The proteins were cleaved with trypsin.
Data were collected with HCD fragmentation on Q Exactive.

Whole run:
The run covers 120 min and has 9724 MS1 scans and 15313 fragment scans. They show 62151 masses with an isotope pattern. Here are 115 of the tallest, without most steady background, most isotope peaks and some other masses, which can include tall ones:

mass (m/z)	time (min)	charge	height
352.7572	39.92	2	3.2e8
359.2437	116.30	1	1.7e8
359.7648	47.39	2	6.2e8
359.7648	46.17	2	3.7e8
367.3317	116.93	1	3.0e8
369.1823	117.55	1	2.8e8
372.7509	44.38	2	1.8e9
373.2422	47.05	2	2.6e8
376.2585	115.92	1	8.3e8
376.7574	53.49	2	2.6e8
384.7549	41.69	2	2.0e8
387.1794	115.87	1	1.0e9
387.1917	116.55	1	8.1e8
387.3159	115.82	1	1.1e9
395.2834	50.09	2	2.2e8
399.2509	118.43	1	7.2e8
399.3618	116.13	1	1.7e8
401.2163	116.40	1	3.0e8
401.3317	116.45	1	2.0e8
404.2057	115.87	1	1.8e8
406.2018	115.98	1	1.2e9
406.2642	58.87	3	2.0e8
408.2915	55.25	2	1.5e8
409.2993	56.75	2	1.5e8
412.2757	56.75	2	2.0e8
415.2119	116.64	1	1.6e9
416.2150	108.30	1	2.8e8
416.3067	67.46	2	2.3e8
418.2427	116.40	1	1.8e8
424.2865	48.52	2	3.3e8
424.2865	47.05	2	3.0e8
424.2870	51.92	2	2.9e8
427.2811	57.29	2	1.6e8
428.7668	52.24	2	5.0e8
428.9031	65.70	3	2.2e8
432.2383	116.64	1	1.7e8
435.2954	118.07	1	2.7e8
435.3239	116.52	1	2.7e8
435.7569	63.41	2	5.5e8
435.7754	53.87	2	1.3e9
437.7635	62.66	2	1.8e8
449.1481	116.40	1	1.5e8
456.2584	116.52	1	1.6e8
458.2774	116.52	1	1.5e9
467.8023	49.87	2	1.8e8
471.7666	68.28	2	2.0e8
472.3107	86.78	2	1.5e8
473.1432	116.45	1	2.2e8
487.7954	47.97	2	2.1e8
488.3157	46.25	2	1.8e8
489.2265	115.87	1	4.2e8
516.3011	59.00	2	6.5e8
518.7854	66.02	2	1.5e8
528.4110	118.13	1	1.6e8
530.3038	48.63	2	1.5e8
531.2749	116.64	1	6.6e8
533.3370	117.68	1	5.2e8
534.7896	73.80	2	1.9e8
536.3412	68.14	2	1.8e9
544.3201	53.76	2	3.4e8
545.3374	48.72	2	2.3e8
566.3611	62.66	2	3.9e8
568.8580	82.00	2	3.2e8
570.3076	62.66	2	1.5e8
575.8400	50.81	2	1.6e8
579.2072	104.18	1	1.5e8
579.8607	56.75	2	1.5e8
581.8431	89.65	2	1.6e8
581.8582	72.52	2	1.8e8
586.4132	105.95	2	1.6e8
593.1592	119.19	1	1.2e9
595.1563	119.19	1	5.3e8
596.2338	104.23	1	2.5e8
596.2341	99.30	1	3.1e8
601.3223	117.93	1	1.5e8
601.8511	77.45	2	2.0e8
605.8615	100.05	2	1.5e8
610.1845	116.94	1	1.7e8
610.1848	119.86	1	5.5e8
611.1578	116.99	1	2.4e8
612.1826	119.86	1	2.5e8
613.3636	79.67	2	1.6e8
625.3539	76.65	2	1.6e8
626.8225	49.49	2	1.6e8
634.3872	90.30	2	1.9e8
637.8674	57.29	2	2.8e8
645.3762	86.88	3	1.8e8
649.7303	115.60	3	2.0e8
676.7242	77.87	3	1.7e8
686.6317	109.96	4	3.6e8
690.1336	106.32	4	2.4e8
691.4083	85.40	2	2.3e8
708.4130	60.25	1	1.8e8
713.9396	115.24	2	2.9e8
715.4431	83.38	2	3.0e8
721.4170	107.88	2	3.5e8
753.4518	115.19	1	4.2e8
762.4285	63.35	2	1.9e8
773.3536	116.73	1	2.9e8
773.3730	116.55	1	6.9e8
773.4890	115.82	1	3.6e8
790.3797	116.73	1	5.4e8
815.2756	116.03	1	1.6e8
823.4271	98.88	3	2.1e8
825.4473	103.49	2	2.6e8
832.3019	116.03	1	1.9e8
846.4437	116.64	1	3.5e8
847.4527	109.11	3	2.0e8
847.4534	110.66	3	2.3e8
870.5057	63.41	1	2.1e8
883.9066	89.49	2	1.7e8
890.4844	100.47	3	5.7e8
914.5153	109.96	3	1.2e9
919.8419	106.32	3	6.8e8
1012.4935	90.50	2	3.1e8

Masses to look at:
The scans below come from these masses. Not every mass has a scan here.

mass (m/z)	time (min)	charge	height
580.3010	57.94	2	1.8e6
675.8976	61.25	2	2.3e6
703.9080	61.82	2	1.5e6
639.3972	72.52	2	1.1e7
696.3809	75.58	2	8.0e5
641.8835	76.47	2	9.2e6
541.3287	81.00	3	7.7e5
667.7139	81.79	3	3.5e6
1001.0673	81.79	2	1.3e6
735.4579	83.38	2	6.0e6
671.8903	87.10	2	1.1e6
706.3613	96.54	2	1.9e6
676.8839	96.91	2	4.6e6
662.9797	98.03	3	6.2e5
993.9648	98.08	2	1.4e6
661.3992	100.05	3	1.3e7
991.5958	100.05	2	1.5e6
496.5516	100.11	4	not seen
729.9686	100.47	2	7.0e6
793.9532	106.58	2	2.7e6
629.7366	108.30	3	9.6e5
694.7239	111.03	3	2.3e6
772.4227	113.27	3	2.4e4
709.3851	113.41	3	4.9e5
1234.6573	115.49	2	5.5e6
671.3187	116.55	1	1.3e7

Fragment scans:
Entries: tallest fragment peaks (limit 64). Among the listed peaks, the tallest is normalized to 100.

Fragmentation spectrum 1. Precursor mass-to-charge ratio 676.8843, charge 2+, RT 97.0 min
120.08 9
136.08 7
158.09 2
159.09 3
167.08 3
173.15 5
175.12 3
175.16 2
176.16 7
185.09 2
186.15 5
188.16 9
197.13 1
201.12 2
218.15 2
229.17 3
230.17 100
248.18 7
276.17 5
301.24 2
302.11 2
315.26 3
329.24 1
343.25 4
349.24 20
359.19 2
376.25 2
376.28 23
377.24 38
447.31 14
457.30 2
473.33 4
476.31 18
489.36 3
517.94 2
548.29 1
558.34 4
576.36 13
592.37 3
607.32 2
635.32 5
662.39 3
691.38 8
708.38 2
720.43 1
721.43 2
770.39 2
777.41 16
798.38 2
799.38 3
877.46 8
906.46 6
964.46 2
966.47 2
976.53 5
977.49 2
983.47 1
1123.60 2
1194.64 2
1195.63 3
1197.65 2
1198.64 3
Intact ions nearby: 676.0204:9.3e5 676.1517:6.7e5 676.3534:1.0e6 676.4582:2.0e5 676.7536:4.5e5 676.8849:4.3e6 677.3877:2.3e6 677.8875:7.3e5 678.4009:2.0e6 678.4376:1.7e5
Peak labels: 230.17 (intact tag) | 377.24 (b1) | 376.28 (y1) | 349.24 (a1) | 476.31 (b2) | 777.41 (b4) | 447.31 (y2) | 576.36 (y3) | 120.08 (Imm-F) | 691.38 (y4) | 877.46 (y5) | 906.46 (b5) | 976.53 (y6) | 558.34 (y3-H2O) | 662.39 (b3) | 159.09 (Imm-W) | 302.11 (int. WD) | 977.49 (b6)
Best match: [TMT6plex]-FVWDEAK[TMT6plex]
Estimated probability: 0.99

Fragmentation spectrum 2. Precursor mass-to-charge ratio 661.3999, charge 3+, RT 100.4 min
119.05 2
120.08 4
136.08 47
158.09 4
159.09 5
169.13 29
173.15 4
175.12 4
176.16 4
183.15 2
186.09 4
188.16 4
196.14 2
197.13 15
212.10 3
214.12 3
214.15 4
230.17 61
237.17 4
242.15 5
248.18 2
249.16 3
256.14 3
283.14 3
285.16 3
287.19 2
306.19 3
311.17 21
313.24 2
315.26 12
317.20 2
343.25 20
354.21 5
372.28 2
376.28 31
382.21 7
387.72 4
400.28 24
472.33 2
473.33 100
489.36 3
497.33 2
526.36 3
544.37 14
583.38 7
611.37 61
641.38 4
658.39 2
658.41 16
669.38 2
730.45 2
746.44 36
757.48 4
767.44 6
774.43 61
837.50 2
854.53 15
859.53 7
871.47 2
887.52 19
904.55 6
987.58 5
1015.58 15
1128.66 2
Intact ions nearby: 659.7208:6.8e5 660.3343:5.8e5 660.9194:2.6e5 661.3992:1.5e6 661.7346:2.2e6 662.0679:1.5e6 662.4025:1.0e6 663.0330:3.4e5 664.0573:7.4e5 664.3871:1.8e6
Peak labels: 473.33 (y2) | 774.43 (b5) | 230.17 (intact tag) | 611.37 (b4) | 136.08 (Imm-Y) | 746.44 (a5) | 376.28 (y1) | 169.13 (int. PV-CO) | 400.28 (b2) | 311.17 (int. PVN) | 343.25 (b1) | 887.52 (b6) | 658.41 (y4) | 854.53 (y6) | 197.13 (int. PV) | 1015.58 (b7) | 544.37 (y3) | 315.26 (a1) | 382.21 (int. PVNA) | 583.38 (a4) | 859.53 (a6) | 242.15 (int. LQ) | 987.58 (a7) | 237.17 (y2^2+) | 214.15 (int. LQ-CO) | 158.09 (int. NA-CO) | 641.38 (y4-NH3) | 757.48 (y5) | 186.09 (int. NA) | 526.36 (y3-H2O) | 212.10 (int. PN) | 214.12 (int. VN) | 283.14 (int. NAP) | 285.16 (int. VNA) | 497.33 (b3) | 837.50 (y6-NH3) | 372.28 (a2) | 1128.66 (b8)
Best match: [TMT6plex]-LGPNYLQLPVNAPK[TMT6plex]
Estimated probability: 0.99

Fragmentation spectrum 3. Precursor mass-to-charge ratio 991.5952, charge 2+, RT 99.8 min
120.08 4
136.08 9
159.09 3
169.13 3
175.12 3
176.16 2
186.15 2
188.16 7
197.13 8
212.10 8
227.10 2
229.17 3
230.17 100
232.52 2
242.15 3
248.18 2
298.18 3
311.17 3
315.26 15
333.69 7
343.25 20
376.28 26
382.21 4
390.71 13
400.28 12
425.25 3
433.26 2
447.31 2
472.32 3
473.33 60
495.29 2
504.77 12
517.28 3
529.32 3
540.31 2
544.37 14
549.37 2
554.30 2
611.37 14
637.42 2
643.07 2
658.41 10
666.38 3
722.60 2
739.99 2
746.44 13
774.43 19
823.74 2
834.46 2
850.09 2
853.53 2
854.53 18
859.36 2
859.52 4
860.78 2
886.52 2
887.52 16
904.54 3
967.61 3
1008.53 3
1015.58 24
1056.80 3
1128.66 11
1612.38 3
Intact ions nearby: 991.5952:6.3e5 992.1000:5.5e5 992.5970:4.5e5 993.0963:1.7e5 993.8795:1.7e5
Same neutral mass as scan 2, at another charge. The peaks in common include that scan's b6, b7, b8, y1, y2, y3, y4 and y6.
Peak labels: 230.17 (intact tag) | 473.33 (y2) | 376.28 (y1) | 1015.58 (b7) | 343.25 (b1) | 774.43 (b5) | 854.53 (y6) | 887.52 (b6) | 315.26 (a1) | 611.37 (b4) | 544.37 (y3) | 746.44 (a5) | 400.28 (b2) | 1128.66 (b8) | 658.41 (y4) | 136.08 (Imm-Y) | 212.10 (int. PN) | 197.13 (int. PV) | 859.52 (a6) | 382.21 (int. PVNA) | 967.61 (y7) | 169.13 (int. PV-CO) | 311.17 (int. PVN) | 242.15 (int. LQ)
Best match: [TMT6plex]-LGPNYLQLPVNAPK[TMT6plex]
Estimated probability: 0.99

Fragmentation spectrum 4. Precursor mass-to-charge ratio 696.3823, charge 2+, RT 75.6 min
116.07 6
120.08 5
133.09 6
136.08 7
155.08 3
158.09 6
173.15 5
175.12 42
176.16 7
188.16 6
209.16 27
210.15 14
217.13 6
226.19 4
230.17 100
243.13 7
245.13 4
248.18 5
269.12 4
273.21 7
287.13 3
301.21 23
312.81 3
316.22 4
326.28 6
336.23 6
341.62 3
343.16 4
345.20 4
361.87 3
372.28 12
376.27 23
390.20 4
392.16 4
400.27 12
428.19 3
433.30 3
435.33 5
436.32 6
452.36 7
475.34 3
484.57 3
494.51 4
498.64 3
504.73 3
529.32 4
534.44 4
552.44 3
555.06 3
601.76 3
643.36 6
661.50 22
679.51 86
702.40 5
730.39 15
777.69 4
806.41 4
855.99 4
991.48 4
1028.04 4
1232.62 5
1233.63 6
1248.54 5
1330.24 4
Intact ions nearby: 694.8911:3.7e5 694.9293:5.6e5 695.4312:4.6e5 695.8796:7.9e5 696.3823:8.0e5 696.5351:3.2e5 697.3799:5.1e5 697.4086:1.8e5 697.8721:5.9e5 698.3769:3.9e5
Peak labels: 230.17 (intact tag) | 175.12 (y1) | 301.21 (b1) | 730.39 (b5) | 400.27 (b2) | 372.28 (a2) | 273.21 (a1) | 158.09 (y1-NH3) | 643.36 (b4) | 702.40 (a5) | 120.08 (Imm-F) | 529.32 (b3) | 991.48 (y8) | 343.16 (int. VEN) | 390.20 (int. FLE) | 287.13 (y2-NH3)
Best match: [TMT6plex]-AVENSPFLER as its M+1 isotope
Estimated probability: 0.99

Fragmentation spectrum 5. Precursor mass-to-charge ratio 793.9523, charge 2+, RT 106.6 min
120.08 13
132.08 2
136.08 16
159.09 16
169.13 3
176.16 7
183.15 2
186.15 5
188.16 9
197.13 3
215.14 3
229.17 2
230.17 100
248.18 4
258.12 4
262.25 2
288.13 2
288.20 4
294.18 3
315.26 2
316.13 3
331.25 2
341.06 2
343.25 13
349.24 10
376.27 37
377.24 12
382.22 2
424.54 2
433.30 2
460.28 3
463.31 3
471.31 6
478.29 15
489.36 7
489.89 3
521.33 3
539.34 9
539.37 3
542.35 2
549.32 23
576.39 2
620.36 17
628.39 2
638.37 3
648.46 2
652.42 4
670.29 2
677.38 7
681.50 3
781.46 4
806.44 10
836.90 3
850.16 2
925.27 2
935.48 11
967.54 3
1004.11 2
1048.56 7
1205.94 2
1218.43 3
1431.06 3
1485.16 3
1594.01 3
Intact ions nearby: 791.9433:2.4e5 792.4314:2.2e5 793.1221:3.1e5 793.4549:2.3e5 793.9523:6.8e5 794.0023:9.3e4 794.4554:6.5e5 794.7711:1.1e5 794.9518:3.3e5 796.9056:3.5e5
Peak labels: 230.17 (intact tag) | 376.27 (y1) | 549.32 (b3) | 620.36 (b4) | 136.08 (Imm-Y) | 159.09 (Imm-W) | 478.29 (b2) | 120.08 (Imm-F) | 377.24 (b1) | 935.48 (b6) | 806.44 (b5) | 349.24 (a1) | 539.34 (y2) | 1048.56 (b7) | 652.42 (y3) | 258.12 (int. AW) | 781.46 (y4) | 316.13 (int. WE) | 521.33 (a3) | 967.54 (y5) | 460.28 (b2-H2O) | 288.13 (int. WE-CO)
Best match: [TMT6plex]-FTAAWELYK[TMT6plex]
Estimated probability: 0.99

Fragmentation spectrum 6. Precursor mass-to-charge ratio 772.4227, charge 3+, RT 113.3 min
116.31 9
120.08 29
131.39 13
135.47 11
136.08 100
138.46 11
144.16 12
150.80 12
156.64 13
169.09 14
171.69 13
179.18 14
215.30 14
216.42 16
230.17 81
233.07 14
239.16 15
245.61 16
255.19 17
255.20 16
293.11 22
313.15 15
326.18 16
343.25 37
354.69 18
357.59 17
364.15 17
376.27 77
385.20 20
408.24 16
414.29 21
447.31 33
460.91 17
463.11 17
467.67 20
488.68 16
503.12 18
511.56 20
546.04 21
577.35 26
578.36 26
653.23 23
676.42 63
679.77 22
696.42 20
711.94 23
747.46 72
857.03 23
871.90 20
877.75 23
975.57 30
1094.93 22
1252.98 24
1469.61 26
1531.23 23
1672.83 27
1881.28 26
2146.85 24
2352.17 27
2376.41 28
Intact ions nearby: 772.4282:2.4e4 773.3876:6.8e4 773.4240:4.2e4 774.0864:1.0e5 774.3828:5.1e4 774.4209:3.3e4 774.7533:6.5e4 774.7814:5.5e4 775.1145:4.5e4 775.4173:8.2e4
Peak labels: 136.08 (Imm-Y) | 230.17 (intact tag) | 376.27 (y1) | 747.46 (b5) | 676.42 (b4) | 343.25 (b1) | 447.31 (y2) | 975.57 (b7) | 578.36 (b3 isotope) | 577.35 (b3) | 414.29 (b2)
Best match: [TMT6plex]-LAYVALDYEQELETAK[TMT6plex] as its M+1 isotope
Estimated probability: 0.90
Not ruled out: [TMT6plex]-LAYVALDYEQ[Deamidated]ELETAK[TMT6plex] [0.10]
Deamidation and a 13C precursor both add about 1 Da.

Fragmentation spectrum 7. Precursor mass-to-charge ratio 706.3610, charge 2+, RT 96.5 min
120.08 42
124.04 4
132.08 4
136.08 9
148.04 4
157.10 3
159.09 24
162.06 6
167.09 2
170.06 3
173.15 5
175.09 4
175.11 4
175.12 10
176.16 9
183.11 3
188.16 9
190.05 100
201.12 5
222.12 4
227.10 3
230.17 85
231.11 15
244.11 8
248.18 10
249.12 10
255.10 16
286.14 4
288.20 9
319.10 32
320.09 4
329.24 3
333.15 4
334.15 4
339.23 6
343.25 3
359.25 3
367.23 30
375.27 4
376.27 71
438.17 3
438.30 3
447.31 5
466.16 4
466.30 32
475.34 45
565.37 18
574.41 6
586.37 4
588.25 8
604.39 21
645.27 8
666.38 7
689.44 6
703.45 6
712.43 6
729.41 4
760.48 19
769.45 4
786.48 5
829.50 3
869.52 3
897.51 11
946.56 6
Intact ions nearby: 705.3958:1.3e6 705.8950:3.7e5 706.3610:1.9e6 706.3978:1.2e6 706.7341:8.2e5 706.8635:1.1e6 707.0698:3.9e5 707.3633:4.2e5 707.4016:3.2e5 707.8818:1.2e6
Peak labels: 190.05 (b1) | 230.17 (intact tag) | 376.27 (y1) | 475.34 (y2) | 120.08 (Imm-F) | 319.10 (b2) | 159.09 (Imm-W) | 604.39 (y3) | 760.48 (y5) | 255.10 (b2-CH4SO) | 588.25 (b4-CH4SO) | 645.27 (b5-CH4SO) | 244.11 (int. WG) | 162.06 (a1) | 703.45 (y4) | 946.56 (y6) | 586.37 (y3-H2O) | 466.16 (b3) | 286.14 (int. GVE) | 334.15 (int. FW) | 157.10 (int. GV) | 359.25 (y1-NH3) | 438.17 (a3)
Best match: [Acetyl]-M[Oxidation]EFWGVEVK[TMT6plex]
Estimated probability: 0.99

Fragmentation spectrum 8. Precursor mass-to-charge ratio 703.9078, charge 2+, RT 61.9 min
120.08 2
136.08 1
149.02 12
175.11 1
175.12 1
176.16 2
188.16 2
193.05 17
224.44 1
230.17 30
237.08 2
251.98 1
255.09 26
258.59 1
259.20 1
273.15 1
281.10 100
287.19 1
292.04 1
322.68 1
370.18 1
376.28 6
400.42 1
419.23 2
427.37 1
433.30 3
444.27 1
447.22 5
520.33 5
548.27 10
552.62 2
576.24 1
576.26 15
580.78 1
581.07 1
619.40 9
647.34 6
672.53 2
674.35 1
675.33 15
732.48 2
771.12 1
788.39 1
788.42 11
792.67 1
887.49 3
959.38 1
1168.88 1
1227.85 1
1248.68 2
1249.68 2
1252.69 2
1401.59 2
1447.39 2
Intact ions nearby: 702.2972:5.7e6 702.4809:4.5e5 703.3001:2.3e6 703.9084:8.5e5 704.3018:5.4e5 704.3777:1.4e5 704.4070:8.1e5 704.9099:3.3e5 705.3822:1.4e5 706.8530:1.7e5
Peak labels: 230.17 (intact tag) | 576.26 (b3) | 675.33 (b4) | 788.42 (b5) | 548.27 (a3) | 619.40 (y4) | 647.34 (a4) | 376.28 (y1) | 447.22 (b2) | 520.33 (y3) | 887.49 (b6) | 433.30 (y2) | 732.48 (y5) | 419.23 (a2) | 287.19 (b1) | 259.20 (a1)
Best match: [TMT6plex]-GC[Carbamidomethyl]EVIVSGK[TMT6plex]
Estimated probability: 0.99

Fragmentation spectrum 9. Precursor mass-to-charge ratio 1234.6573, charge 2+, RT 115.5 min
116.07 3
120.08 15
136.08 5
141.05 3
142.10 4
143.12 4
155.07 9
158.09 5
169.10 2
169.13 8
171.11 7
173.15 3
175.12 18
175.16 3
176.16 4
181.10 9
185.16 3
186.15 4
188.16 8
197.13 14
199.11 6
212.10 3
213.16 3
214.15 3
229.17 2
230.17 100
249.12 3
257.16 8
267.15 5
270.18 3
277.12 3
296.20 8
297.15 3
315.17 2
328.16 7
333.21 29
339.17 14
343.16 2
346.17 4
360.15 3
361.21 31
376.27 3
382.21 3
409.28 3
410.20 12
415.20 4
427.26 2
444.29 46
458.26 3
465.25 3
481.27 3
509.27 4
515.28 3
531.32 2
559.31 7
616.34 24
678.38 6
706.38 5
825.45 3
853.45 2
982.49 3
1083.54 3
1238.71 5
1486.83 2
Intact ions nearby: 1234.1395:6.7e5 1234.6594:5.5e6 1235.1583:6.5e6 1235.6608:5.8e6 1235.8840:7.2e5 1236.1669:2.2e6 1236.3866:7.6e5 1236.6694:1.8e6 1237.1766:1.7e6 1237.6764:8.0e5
Peak labels: 230.17 (intact tag) | 444.29 (y4) | 361.21 (b1) | 333.21 (a1) | 616.34 (y6) | 175.12 (y1) | 120.08 (Imm-F) | 197.13 (int. PV) | 181.10 (int. PT-H2O) | 169.13 (int. PV-CO) | 257.16 (y2-NH3) | 296.20 (int. PVV) | 559.31 (b3) | 328.16 (int. PTF-H2O) | 171.11 (int. GI) | 199.11 (int. PT) | 678.38 (a4) | 1238.71 (y12) | 158.09 (y1-NH3) | 706.38 (b4) | 346.17 (int. PTF) | 143.12 (int. GI-CO) | 409.28 (int. PVVL) | 982.49 (b6) | 249.12 (int. TF) | 1083.54 (b7) | 458.26 (b2) | 277.12 (int. FE) | 185.16 (int. VL-CO) | 213.16 (int. VL) | 825.45 (a5) | 270.18 (int. GIV) | 853.45 (b5) | 531.32 (a3) | 427.26 (y4-NH3) | 343.16 (int. GDGI) | 1486.83 (y14)
Best match: [TMT6plex]-MPTFFETFPVVLVDGDGIVR
Estimated probability: 0.99

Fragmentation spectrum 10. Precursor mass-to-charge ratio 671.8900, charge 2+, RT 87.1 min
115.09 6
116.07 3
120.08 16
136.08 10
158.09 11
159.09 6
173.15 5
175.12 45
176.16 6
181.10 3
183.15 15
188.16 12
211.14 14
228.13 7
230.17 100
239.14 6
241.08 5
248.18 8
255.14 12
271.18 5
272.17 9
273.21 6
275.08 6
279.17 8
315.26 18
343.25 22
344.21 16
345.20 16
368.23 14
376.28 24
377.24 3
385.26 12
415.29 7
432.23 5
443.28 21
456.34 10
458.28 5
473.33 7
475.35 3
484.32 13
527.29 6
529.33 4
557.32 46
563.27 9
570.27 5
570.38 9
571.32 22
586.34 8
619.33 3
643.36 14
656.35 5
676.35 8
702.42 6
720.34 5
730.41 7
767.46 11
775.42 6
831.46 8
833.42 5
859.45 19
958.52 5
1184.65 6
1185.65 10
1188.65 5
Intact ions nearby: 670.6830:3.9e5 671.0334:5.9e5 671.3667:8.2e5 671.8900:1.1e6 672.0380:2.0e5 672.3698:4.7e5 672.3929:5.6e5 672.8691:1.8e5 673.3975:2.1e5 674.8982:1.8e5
Peak labels: 230.17 (intact tag) | 175.12 (y1) | 343.25 (b1) | 859.45 (b5) | 315.26 (a1) | 368.23 (y3-NH3) | 484.32 (y4) | 385.26 (y3) | 158.09 (y1-NH3) | 456.34 (b2) | 570.38 (b3) | 831.46 (a5) | 730.41 (b4) | 702.42 (a4) | 958.52 (b6) | 271.18 (y2-NH3)
Best match: [TMT6plex]-LLNC[Carbamidomethyl]EVPLR
Estimated probability: 0.99

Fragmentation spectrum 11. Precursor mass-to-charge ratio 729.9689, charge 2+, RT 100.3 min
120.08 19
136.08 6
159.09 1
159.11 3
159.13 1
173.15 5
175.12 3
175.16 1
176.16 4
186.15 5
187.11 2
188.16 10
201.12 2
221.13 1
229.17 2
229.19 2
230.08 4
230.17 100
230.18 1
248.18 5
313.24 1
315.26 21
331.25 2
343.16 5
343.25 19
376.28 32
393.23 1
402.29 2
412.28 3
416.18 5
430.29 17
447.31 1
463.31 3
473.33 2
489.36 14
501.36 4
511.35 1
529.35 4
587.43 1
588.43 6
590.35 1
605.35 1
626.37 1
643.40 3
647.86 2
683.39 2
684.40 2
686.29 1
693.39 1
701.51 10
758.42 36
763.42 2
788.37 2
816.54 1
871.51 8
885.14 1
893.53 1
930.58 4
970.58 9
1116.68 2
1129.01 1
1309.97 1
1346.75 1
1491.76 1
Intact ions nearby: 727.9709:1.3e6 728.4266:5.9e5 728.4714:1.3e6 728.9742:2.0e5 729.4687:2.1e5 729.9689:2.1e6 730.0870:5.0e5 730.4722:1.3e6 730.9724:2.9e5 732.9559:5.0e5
Peak labels: 230.17 (intact tag) | 758.42 (b5) | 376.28 (y1) | 315.26 (a1) | 343.25 (b1) | 430.29 (b2) | 489.36 (y2) | 701.51 (y4) | 970.58 (b7) | 871.51 (b6) | 588.43 (y3) | 343.16 (int. NDL) | 416.18 (int. SVND) | 501.36 (a3) | 230.08 (int. ND) | 529.35 (b3) | 930.58 (y6) | 159.11 (int. SV-CO) | 643.40 (b4) | 412.28 (b2-H2O) | 402.29 (a2) | 1116.68 (y8) | 187.11 (int. SV) | 816.54 (y5) | 511.35 (b3-H2O) | 626.37 (b4-NH3)
Best match: [TMT6plex]-ISVNDLVIK[TMT6plex]
Estimated probability: 0.99

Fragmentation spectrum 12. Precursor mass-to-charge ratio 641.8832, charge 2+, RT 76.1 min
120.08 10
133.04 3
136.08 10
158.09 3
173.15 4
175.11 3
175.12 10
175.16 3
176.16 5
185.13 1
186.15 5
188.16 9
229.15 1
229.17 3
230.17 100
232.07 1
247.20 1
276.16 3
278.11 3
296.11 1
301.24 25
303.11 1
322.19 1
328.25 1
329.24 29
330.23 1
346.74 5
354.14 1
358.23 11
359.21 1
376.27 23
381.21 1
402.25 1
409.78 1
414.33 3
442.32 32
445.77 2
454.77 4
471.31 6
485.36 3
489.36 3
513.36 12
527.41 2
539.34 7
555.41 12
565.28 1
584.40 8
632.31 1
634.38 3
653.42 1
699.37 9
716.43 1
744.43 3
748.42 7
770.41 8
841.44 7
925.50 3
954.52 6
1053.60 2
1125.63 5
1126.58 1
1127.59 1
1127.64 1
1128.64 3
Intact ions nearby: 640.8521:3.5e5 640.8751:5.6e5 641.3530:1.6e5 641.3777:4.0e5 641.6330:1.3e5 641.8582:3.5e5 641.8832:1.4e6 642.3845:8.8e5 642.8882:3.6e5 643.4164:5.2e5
Peak labels: 230.17 (intact tag) | 442.32 (b2) | 329.24 (b1) | 301.24 (a1) | 376.27 (y1) | 513.36 (b3) | 136.08 (Imm-Y) | 699.37 (y3) | 584.40 (b4) | 770.41 (y4) | 539.34 (y2) | 841.44 (y5) | 954.52 (y6) | 414.33 (a2) | 744.43 (b5) | 133.04 (Imm-C(cam)) | 485.36 (a3) | 232.07 (int. AC[Carbamidomethyl]) | 716.43 (a5) | 185.13 (int. LA) | 303.11 (int. AAC[Carbamidomethyl])
Best match: [TMT6plex]-VLAAC[Carbamidomethyl]YK[TMT6plex]
Estimated probability: 0.99

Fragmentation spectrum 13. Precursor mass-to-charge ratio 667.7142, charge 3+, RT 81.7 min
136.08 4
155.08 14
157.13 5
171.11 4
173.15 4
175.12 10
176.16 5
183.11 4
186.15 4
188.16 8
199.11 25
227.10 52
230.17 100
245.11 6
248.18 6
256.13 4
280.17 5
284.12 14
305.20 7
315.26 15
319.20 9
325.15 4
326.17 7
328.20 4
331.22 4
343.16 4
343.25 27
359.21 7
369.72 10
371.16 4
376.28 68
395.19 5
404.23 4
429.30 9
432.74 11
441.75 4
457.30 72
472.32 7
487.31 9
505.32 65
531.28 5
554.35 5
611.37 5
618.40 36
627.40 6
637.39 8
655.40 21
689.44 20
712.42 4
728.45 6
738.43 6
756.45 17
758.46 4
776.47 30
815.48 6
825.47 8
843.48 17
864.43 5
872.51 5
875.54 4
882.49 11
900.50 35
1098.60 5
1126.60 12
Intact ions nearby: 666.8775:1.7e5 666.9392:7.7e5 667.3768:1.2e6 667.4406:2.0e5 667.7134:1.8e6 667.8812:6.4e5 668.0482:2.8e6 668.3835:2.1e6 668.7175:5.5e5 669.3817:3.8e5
Peak labels: 230.17 (intact tag) | 457.30 (b2) | 376.28 (y1) | 505.32 (y2) | 227.10 (int. PQ[Deamidated]) | 618.40 (y3) | 900.50 (b7) | 776.47 (y5) | 343.25 (b1) | 199.11 (int. PT) | 655.40 (b4) | 689.44 (y4) | 843.48 (b6) | 756.45 (b5) | 315.26 (a1) | 155.08 (int. GP) | 284.12 (int. GPQ[Deamidated]) | 1126.60 (b9) | 882.49 (b7-H2O) | 429.30 (a2) | 487.31 (y2-H2O) | 637.39 (b4-H2O) | 825.47 (b6-H2O) | 326.17 (int. PQ[Deamidated]V) | 738.43 (b5-H2O) | 627.40 (a4) | 815.48 (a6) | 728.45 (a5) | 1098.60 (a9) | 872.51 (a7) | 554.35 (b3) | 758.46 (y5-H2O) | 875.54 (y6) | 171.11 (int. PT-CO) | 371.16 (int. SGPQ[Deamidated]) | 343.16 (int. TSGP)
Best match: [TMT6plex]-INPTTSGPQ[Deamidated]VSALEK[TMT6plex]
Estimated probability: 0.90

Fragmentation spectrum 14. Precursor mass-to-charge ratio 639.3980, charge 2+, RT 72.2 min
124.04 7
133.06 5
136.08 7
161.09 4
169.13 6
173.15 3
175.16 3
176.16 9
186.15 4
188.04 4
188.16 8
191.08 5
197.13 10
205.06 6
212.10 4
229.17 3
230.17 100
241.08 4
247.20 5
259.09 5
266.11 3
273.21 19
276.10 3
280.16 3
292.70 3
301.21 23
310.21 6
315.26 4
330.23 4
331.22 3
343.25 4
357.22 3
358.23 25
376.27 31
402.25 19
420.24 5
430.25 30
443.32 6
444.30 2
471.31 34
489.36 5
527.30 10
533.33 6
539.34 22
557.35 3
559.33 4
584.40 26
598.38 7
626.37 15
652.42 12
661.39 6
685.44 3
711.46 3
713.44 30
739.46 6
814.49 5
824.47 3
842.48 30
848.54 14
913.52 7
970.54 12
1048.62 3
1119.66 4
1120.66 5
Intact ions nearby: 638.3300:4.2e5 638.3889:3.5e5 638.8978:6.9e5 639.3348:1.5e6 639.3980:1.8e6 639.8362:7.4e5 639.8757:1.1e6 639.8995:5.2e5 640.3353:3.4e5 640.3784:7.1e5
Peak labels: 230.17 (intact tag) | 376.27 (y1) | 430.25 (b2) | 301.21 (b1) | 539.34 (y2) | 273.21 (a1) | 402.25 (a2) | 626.37 (b4) | 848.54 (y5) | 652.42 (y3) | 527.30 (b3) | 136.08 (Imm-Y) | 598.38 (a4) | 310.21 (int. PVI) | 739.46 (b5) | 711.46 (a5)
Best match: [TMT6plex]-AEPVIYK[TMT6plex]
Estimated probability: 0.98

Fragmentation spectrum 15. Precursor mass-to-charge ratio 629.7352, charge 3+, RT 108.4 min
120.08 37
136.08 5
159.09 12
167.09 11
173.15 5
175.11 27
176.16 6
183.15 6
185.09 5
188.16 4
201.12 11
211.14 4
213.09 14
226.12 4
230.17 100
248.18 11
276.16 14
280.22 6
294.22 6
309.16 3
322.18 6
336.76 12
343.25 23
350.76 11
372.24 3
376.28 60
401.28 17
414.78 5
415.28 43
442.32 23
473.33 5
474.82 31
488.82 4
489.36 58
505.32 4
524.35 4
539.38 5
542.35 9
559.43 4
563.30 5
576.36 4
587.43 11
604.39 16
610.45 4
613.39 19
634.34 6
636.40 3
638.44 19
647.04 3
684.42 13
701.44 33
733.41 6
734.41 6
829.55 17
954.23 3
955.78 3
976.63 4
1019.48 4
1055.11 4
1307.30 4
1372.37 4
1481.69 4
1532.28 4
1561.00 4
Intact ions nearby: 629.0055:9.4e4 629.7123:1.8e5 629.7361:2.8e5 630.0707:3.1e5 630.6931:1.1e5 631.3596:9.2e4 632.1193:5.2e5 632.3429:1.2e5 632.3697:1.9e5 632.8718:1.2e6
Peak labels: 230.17 (intact tag) | 376.28 (y1) | 489.36 (y2) | 415.28 (b3^2+) | 120.08 (Imm-F) | 701.44 (y4) | 829.55 (b3) | 604.39 (y3) | 587.43 (b1) | 350.76 (b2^2+) | 294.22 (b1^2+) | 976.63 (b4) | 559.43 (a1) | 488.82 (b4^2+)
Best match: [TMT6plex]-K[TMT6plex]IEFPLPDIK[TMT6plex]
Estimated probability: 0.99

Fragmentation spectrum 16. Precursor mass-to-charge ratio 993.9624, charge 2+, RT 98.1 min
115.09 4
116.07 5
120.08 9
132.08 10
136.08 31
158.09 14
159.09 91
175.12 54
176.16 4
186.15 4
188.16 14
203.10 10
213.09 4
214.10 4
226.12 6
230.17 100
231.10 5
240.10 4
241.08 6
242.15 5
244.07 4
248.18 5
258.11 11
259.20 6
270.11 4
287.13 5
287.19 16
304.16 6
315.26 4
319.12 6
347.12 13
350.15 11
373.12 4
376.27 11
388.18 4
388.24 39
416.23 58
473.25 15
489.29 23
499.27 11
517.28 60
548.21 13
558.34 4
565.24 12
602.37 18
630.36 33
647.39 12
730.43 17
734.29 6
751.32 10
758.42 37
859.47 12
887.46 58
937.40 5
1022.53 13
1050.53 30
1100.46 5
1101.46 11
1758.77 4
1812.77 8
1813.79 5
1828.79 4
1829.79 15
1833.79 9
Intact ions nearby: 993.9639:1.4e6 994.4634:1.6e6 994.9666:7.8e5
Peak labels: 230.17 (intact tag) | 159.09 (Imm-W) | 517.28 (b3) | 416.23 (b2) | 887.46 (b6) | 175.12 (y1) | 388.24 (a2) | 758.42 (b5) | 630.36 (b4) | 136.08 (Imm-Y) | 1050.53 (b7) | 489.29 (a3) | 602.37 (a4) | 730.43 (a5) | 287.19 (b1) | 158.09 (y1-NH3) | 347.12 (int. WC[Carbamidomethyl]) | 1022.53 (a7) | 548.21 (y4-NH3) | 859.47 (a6) | 565.24 (y4) | 258.11 (int. QE) | 499.27 (b3-H2O) | 350.15 (int. YW) | 203.10 (int. ET-CO) | 751.32 (y5) | 259.20 (a1) | 304.16 (y2) | 734.29 (y5-NH3) | 319.12 (int. WC[Carbamidomethyl]-CO) | 937.40 (y6) | 231.10 (int. ET) | 287.13 (y2-NH3) | 242.15 (int. LQ) | 1100.46 (y7) | 213.09 (int. ET-H2O) | 240.10 (int. QE-H2O) | 388.18 (y3-NH3)
Best match: [TMT6plex]-GETLQEYWWC[Carbamidomethyl]TER
Estimated probability: 0.99

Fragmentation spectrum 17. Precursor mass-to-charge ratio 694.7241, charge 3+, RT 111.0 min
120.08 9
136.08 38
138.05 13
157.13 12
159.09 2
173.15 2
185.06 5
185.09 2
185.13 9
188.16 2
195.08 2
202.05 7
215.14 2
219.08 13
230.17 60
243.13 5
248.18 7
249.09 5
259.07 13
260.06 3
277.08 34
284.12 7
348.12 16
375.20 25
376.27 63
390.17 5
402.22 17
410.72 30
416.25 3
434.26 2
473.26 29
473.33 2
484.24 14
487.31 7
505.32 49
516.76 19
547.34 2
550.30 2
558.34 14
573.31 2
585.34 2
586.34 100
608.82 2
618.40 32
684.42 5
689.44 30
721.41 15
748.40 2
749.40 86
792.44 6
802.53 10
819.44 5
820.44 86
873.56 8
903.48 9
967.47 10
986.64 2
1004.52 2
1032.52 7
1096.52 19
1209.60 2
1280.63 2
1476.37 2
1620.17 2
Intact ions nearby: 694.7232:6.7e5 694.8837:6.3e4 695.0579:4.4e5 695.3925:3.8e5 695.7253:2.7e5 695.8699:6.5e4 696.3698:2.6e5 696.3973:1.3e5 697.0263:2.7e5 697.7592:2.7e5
Peak labels: 586.34 (b4) | 820.44 (b6) | 749.40 (b5) | 376.27 (y1) | 230.17 (intact tag) | 505.32 (y2) | 136.08 (Imm-Y) | 618.40 (y3) | 473.26 (b3) | 402.22 (b2) | 721.41 (a5) | 558.34 (a4) | 157.13 (int. AL-CO) | 185.13 (int. AL) | 487.31 (y2-H2O) | 792.44 (a6) | 243.13 (int. EL) | 215.14 (int. EL-CO)
Best match: [TMT6plex]-GDALYAMELALSLEK[TMT6plex]
Estimated probability: 0.99

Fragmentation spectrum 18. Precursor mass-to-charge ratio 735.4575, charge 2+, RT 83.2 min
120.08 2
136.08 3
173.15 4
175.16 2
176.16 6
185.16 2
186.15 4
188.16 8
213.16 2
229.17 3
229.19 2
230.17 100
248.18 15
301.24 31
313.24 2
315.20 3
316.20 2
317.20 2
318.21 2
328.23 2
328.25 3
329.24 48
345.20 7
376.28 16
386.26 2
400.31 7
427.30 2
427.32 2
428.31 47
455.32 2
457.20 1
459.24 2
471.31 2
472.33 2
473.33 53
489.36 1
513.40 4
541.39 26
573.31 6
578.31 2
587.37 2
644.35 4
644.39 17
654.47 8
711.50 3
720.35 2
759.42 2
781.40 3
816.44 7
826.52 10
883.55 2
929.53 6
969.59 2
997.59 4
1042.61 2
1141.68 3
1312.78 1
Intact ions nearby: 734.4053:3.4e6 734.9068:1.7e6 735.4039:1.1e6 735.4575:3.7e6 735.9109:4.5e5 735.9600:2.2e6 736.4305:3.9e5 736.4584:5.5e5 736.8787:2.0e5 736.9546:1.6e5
Peak labels: 230.17 (intact tag) | 473.33 (y2) | 329.24 (b1) | 428.31 (b2) | 301.24 (a1) | 541.39 (b3) | 644.39 (y4) | 376.28 (y1) | 826.52 (b6) | 654.47 (b4) | 400.31 (a2) | 816.44 (y6) | 929.53 (y7) | 997.59 (b8) | 513.40 (a3) | 711.50 (b5) | 1141.68 (y9) | 759.42 (y5) | 185.16 (int. VI-CO) | 587.37 (y3) | 1042.61 (y8) | 883.55 (b7) | 969.59 (a8) | 455.32 (y2-H2O) | 213.16 (int. VI)
Best match: [TMT6plex]-VVILGDGNPK[TMT6plex]
Estimated probability: 0.50
Not ruled out: [TMT6plex]-VIVLGDGNPK[TMT6plex] [0.25]
Two adjacent residues could be the other way round.

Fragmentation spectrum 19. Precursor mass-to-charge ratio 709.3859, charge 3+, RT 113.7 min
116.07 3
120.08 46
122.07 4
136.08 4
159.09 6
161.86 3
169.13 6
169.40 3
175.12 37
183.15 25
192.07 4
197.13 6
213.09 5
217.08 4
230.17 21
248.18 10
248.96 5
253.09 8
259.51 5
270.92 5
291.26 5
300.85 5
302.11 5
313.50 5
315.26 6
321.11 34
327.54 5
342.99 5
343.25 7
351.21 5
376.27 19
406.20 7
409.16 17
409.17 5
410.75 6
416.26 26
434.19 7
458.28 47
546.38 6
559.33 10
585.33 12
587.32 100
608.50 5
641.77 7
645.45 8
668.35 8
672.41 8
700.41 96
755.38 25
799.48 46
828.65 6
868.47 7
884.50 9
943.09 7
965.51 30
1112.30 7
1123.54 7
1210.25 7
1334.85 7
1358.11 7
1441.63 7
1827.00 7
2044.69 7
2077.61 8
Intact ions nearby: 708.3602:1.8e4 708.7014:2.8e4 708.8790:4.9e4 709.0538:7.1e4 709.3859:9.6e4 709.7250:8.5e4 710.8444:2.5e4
Peak labels: 587.32 (b3) | 700.41 (b4) | 458.28 (b2) | 120.08 (Imm-F) | 799.48 (b5) | 175.12 (y1) | 965.51 (y8) | 416.26 (y3) | 755.38 (y6) | 230.17 (intact tag) | 559.33 (a3) | 668.35 (y5) | 253.09 (int. HD) | 672.41 (a4) | 868.47 (y7) | 343.25 (b1) | 315.26 (a1) | 213.09 (int. DP)
Best match: [TMT6plex]-LDEIVVFDPLSHDQLR as its M+1 isotope
Estimated probability: 0.99

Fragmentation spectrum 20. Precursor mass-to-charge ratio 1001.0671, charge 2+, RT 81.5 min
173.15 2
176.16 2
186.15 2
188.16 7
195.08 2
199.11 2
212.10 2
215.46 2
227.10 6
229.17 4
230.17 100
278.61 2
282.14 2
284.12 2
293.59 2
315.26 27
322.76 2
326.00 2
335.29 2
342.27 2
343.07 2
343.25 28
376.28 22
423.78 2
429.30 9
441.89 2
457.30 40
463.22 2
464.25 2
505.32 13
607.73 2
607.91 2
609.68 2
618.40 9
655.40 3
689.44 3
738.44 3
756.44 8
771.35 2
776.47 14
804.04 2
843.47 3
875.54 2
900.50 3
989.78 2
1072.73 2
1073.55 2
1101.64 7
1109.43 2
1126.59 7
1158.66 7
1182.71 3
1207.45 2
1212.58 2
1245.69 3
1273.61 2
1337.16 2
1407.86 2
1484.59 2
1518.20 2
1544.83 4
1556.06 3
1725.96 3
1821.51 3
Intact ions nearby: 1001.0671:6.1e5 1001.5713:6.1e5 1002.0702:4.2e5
The same neutral mass as scan 13, at another charge and at about the same time. Shared peaks include scan 13's b7, b9, y1, y2, y3, y4, y5 and y6.
Peak labels: 230.17 (intact tag) | 457.30 (b2) | 343.25 (b1) | 315.26 (a1) | 376.28 (y1) | 776.47 (y5) | 505.32 (y2) | 429.30 (a2) | 618.40 (y3) | 756.44 (b5) | 1101.64 (y8) | 1158.66 (y9) | 1126.59 (b9) | 227.10 (int. PQ[Deamidated]) | 1544.83 (y13) | 1245.69 (y10) | 738.44 (b5-H2O) | 689.44 (y4) | 843.47 (b6) | 900.50 (b7) | 655.40 (b4) | 875.54 (y6) | 199.11 (int. PT) | 212.10 (int. NP) | 284.12 (int. GPQ[Deamidated])
Best match: [TMT6plex]-INPTTSGPQ[Deamidated]VSALEK[TMT6plex]
Estimated probability: 0.98

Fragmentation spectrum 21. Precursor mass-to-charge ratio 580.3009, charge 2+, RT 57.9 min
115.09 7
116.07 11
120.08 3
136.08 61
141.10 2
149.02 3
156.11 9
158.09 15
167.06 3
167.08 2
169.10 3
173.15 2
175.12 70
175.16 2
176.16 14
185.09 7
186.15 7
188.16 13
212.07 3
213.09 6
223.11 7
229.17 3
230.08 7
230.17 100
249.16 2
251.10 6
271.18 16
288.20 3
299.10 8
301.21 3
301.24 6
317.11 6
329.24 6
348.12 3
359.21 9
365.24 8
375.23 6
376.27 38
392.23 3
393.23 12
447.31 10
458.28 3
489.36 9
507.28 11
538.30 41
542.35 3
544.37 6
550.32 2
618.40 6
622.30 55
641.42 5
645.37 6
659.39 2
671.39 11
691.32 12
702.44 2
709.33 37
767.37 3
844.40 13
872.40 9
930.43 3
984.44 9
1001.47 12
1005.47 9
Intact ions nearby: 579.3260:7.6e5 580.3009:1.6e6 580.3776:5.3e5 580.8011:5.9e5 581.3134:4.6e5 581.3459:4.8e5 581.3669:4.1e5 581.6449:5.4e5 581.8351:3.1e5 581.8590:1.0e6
Peak labels: 230.17 (intact tag) | 175.12 (y1) | 136.08 (Imm-Y) | 622.30 (b3) | 538.30 (y4) | 709.33 (b4) | 271.18 (y2-NH3) | 158.09 (y1-NH3) | 844.40 (a5) | 691.32 (b4-H2O) | 393.23 (b1) | 507.28 (b2) | 872.40 (b5) | 365.24 (a1) | 299.10 (int. NDS-H2O) | 223.11 (int. SY-CO) | 230.08 (int. ND) | 251.10 (int. SY) | 317.11 (int. NDS) | 767.37 (y6) | 288.20 (y2)
Best match: [TMT6plex]-YNDSYLR
Estimated probability: 0.95

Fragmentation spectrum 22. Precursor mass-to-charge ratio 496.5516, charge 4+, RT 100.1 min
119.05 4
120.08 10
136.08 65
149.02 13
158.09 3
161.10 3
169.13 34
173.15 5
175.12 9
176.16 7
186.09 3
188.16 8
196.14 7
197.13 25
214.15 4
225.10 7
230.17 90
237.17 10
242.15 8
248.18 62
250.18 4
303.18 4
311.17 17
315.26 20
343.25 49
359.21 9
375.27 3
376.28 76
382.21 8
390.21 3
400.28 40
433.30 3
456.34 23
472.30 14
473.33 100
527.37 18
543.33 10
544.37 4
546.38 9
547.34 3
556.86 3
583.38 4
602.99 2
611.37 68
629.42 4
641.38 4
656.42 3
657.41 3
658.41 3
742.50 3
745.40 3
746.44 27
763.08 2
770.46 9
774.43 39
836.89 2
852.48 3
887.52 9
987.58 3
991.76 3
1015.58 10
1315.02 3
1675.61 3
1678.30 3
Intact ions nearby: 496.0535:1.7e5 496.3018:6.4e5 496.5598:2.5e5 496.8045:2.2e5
Peak labels: 473.33 (y2) | 230.17 (intact tag) | 376.28 (y1) | 611.37 (b4) | 136.08 (Imm-Y) | 343.25 (b1) | 400.28 (b2) | 774.43 (b5) | 169.13 (int. PV-CO) | 746.44 (a5) | 197.13 (int. PV) | 315.26 (a1) | 311.17 (int. PVN) | 237.17 (y2^2+) | 1015.58 (b7) | 887.52 (b6) | 242.15 (int. LQ) | 382.21 (int. PVNA) | 583.38 (a4) | 641.38 (y4-NH3) | 214.15 (int. LQ-CO) | 544.37 (y3) | 658.41 (y4) | 987.58 (a7) | 186.09 (int. NA) | 158.09 (int. NA-CO)
Best match: [TMT6plex]-LGPNYLQLPVNAPK[TMT6plex] as its M+1 isotope
Estimated probability: 0.99

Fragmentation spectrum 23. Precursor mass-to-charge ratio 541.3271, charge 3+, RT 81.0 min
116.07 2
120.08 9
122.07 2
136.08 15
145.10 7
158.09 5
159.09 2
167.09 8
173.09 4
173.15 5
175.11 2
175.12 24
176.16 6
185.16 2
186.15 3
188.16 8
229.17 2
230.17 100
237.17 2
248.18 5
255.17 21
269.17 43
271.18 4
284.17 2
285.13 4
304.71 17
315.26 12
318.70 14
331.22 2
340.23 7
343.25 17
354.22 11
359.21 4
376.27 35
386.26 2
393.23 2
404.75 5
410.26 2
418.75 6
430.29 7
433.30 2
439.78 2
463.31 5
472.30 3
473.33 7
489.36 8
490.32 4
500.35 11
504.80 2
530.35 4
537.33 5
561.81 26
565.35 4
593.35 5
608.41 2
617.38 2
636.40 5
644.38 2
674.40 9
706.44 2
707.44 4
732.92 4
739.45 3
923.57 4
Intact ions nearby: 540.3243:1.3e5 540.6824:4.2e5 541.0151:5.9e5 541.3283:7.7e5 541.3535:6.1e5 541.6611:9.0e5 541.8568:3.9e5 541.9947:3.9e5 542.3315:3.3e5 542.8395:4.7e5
Peak labels: 230.17 (intact tag) | 561.81 (b5^2+) | 175.12 (y1) | 136.08 (Imm-Y) | 500.35 (y4) | 158.09 (y1-NH3) | 271.18 (y2-NH3) | 393.23 (b1) | 439.78 (b3^2+)
Best match: [TMT6plex]-YK[TMT6plex]QEDIVLR
Estimated probability: 0.95

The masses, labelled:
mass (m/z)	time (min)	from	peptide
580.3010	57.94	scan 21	[TMT6plex]-YNDSYLR
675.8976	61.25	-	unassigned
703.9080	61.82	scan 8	[TMT6plex]-GC[Carbamidomethyl]EVIVSGK[TMT6plex]
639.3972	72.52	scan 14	[TMT6plex]-AEPVIYK[TMT6plex]
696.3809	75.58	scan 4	[TMT6plex]-AVENSPFLER as its M+1 isotope
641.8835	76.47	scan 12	[TMT6plex]-VLAAC[Carbamidomethyl]YK[TMT6plex]
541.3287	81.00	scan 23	[TMT6plex]-YK[TMT6plex]QEDIVLR
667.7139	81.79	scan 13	[TMT6plex]-INPTTSGPQ[Deamidated]VSALEK[TMT6plex]
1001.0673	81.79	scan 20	[TMT6plex]-INPTTSGPQ[Deamidated]VSALEK[TMT6plex]
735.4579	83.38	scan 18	[TMT6plex]-VVILGDGNPK[TMT6plex] (only a guess)
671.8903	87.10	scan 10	[TMT6plex]-LLNC[Carbamidomethyl]EVPLR
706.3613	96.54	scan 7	[Acetyl]-M[Oxidation]EFWGVEVK[TMT6plex]
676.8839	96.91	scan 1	[TMT6plex]-FVWDEAK[TMT6plex]
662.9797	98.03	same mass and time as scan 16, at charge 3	[TMT6plex]-GETLQEYWWC[Carbamidomethyl]TER
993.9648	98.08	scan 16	[TMT6plex]-GETLQEYWWC[Carbamidomethyl]TER
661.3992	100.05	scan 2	[TMT6plex]-LGPNYLQLPVNAPK[TMT6plex]
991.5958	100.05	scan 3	[TMT6plex]-LGPNYLQLPVNAPK[TMT6plex]
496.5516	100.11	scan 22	[TMT6plex]-LGPNYLQLPVNAPK[TMT6plex] as its M+1 isotope
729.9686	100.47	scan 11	[TMT6plex]-ISVNDLVIK[TMT6plex]
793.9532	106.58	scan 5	[TMT6plex]-FTAAWELYK[TMT6plex]
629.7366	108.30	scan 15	[TMT6plex]-K[TMT6plex]IEFPLPDIK[TMT6plex]
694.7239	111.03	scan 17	[TMT6plex]-GDALYAMELALSLEK[TMT6plex]
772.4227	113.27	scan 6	[TMT6plex]-LAYVALDYEQELETAK[TMT6plex] as its M+1 isotope
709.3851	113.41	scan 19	[TMT6plex]-LDEIVVFDPLSHDQLR as its M+1 isotope
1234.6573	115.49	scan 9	[TMT6plex]-MPTFFETFPVVLVDGDGIVR
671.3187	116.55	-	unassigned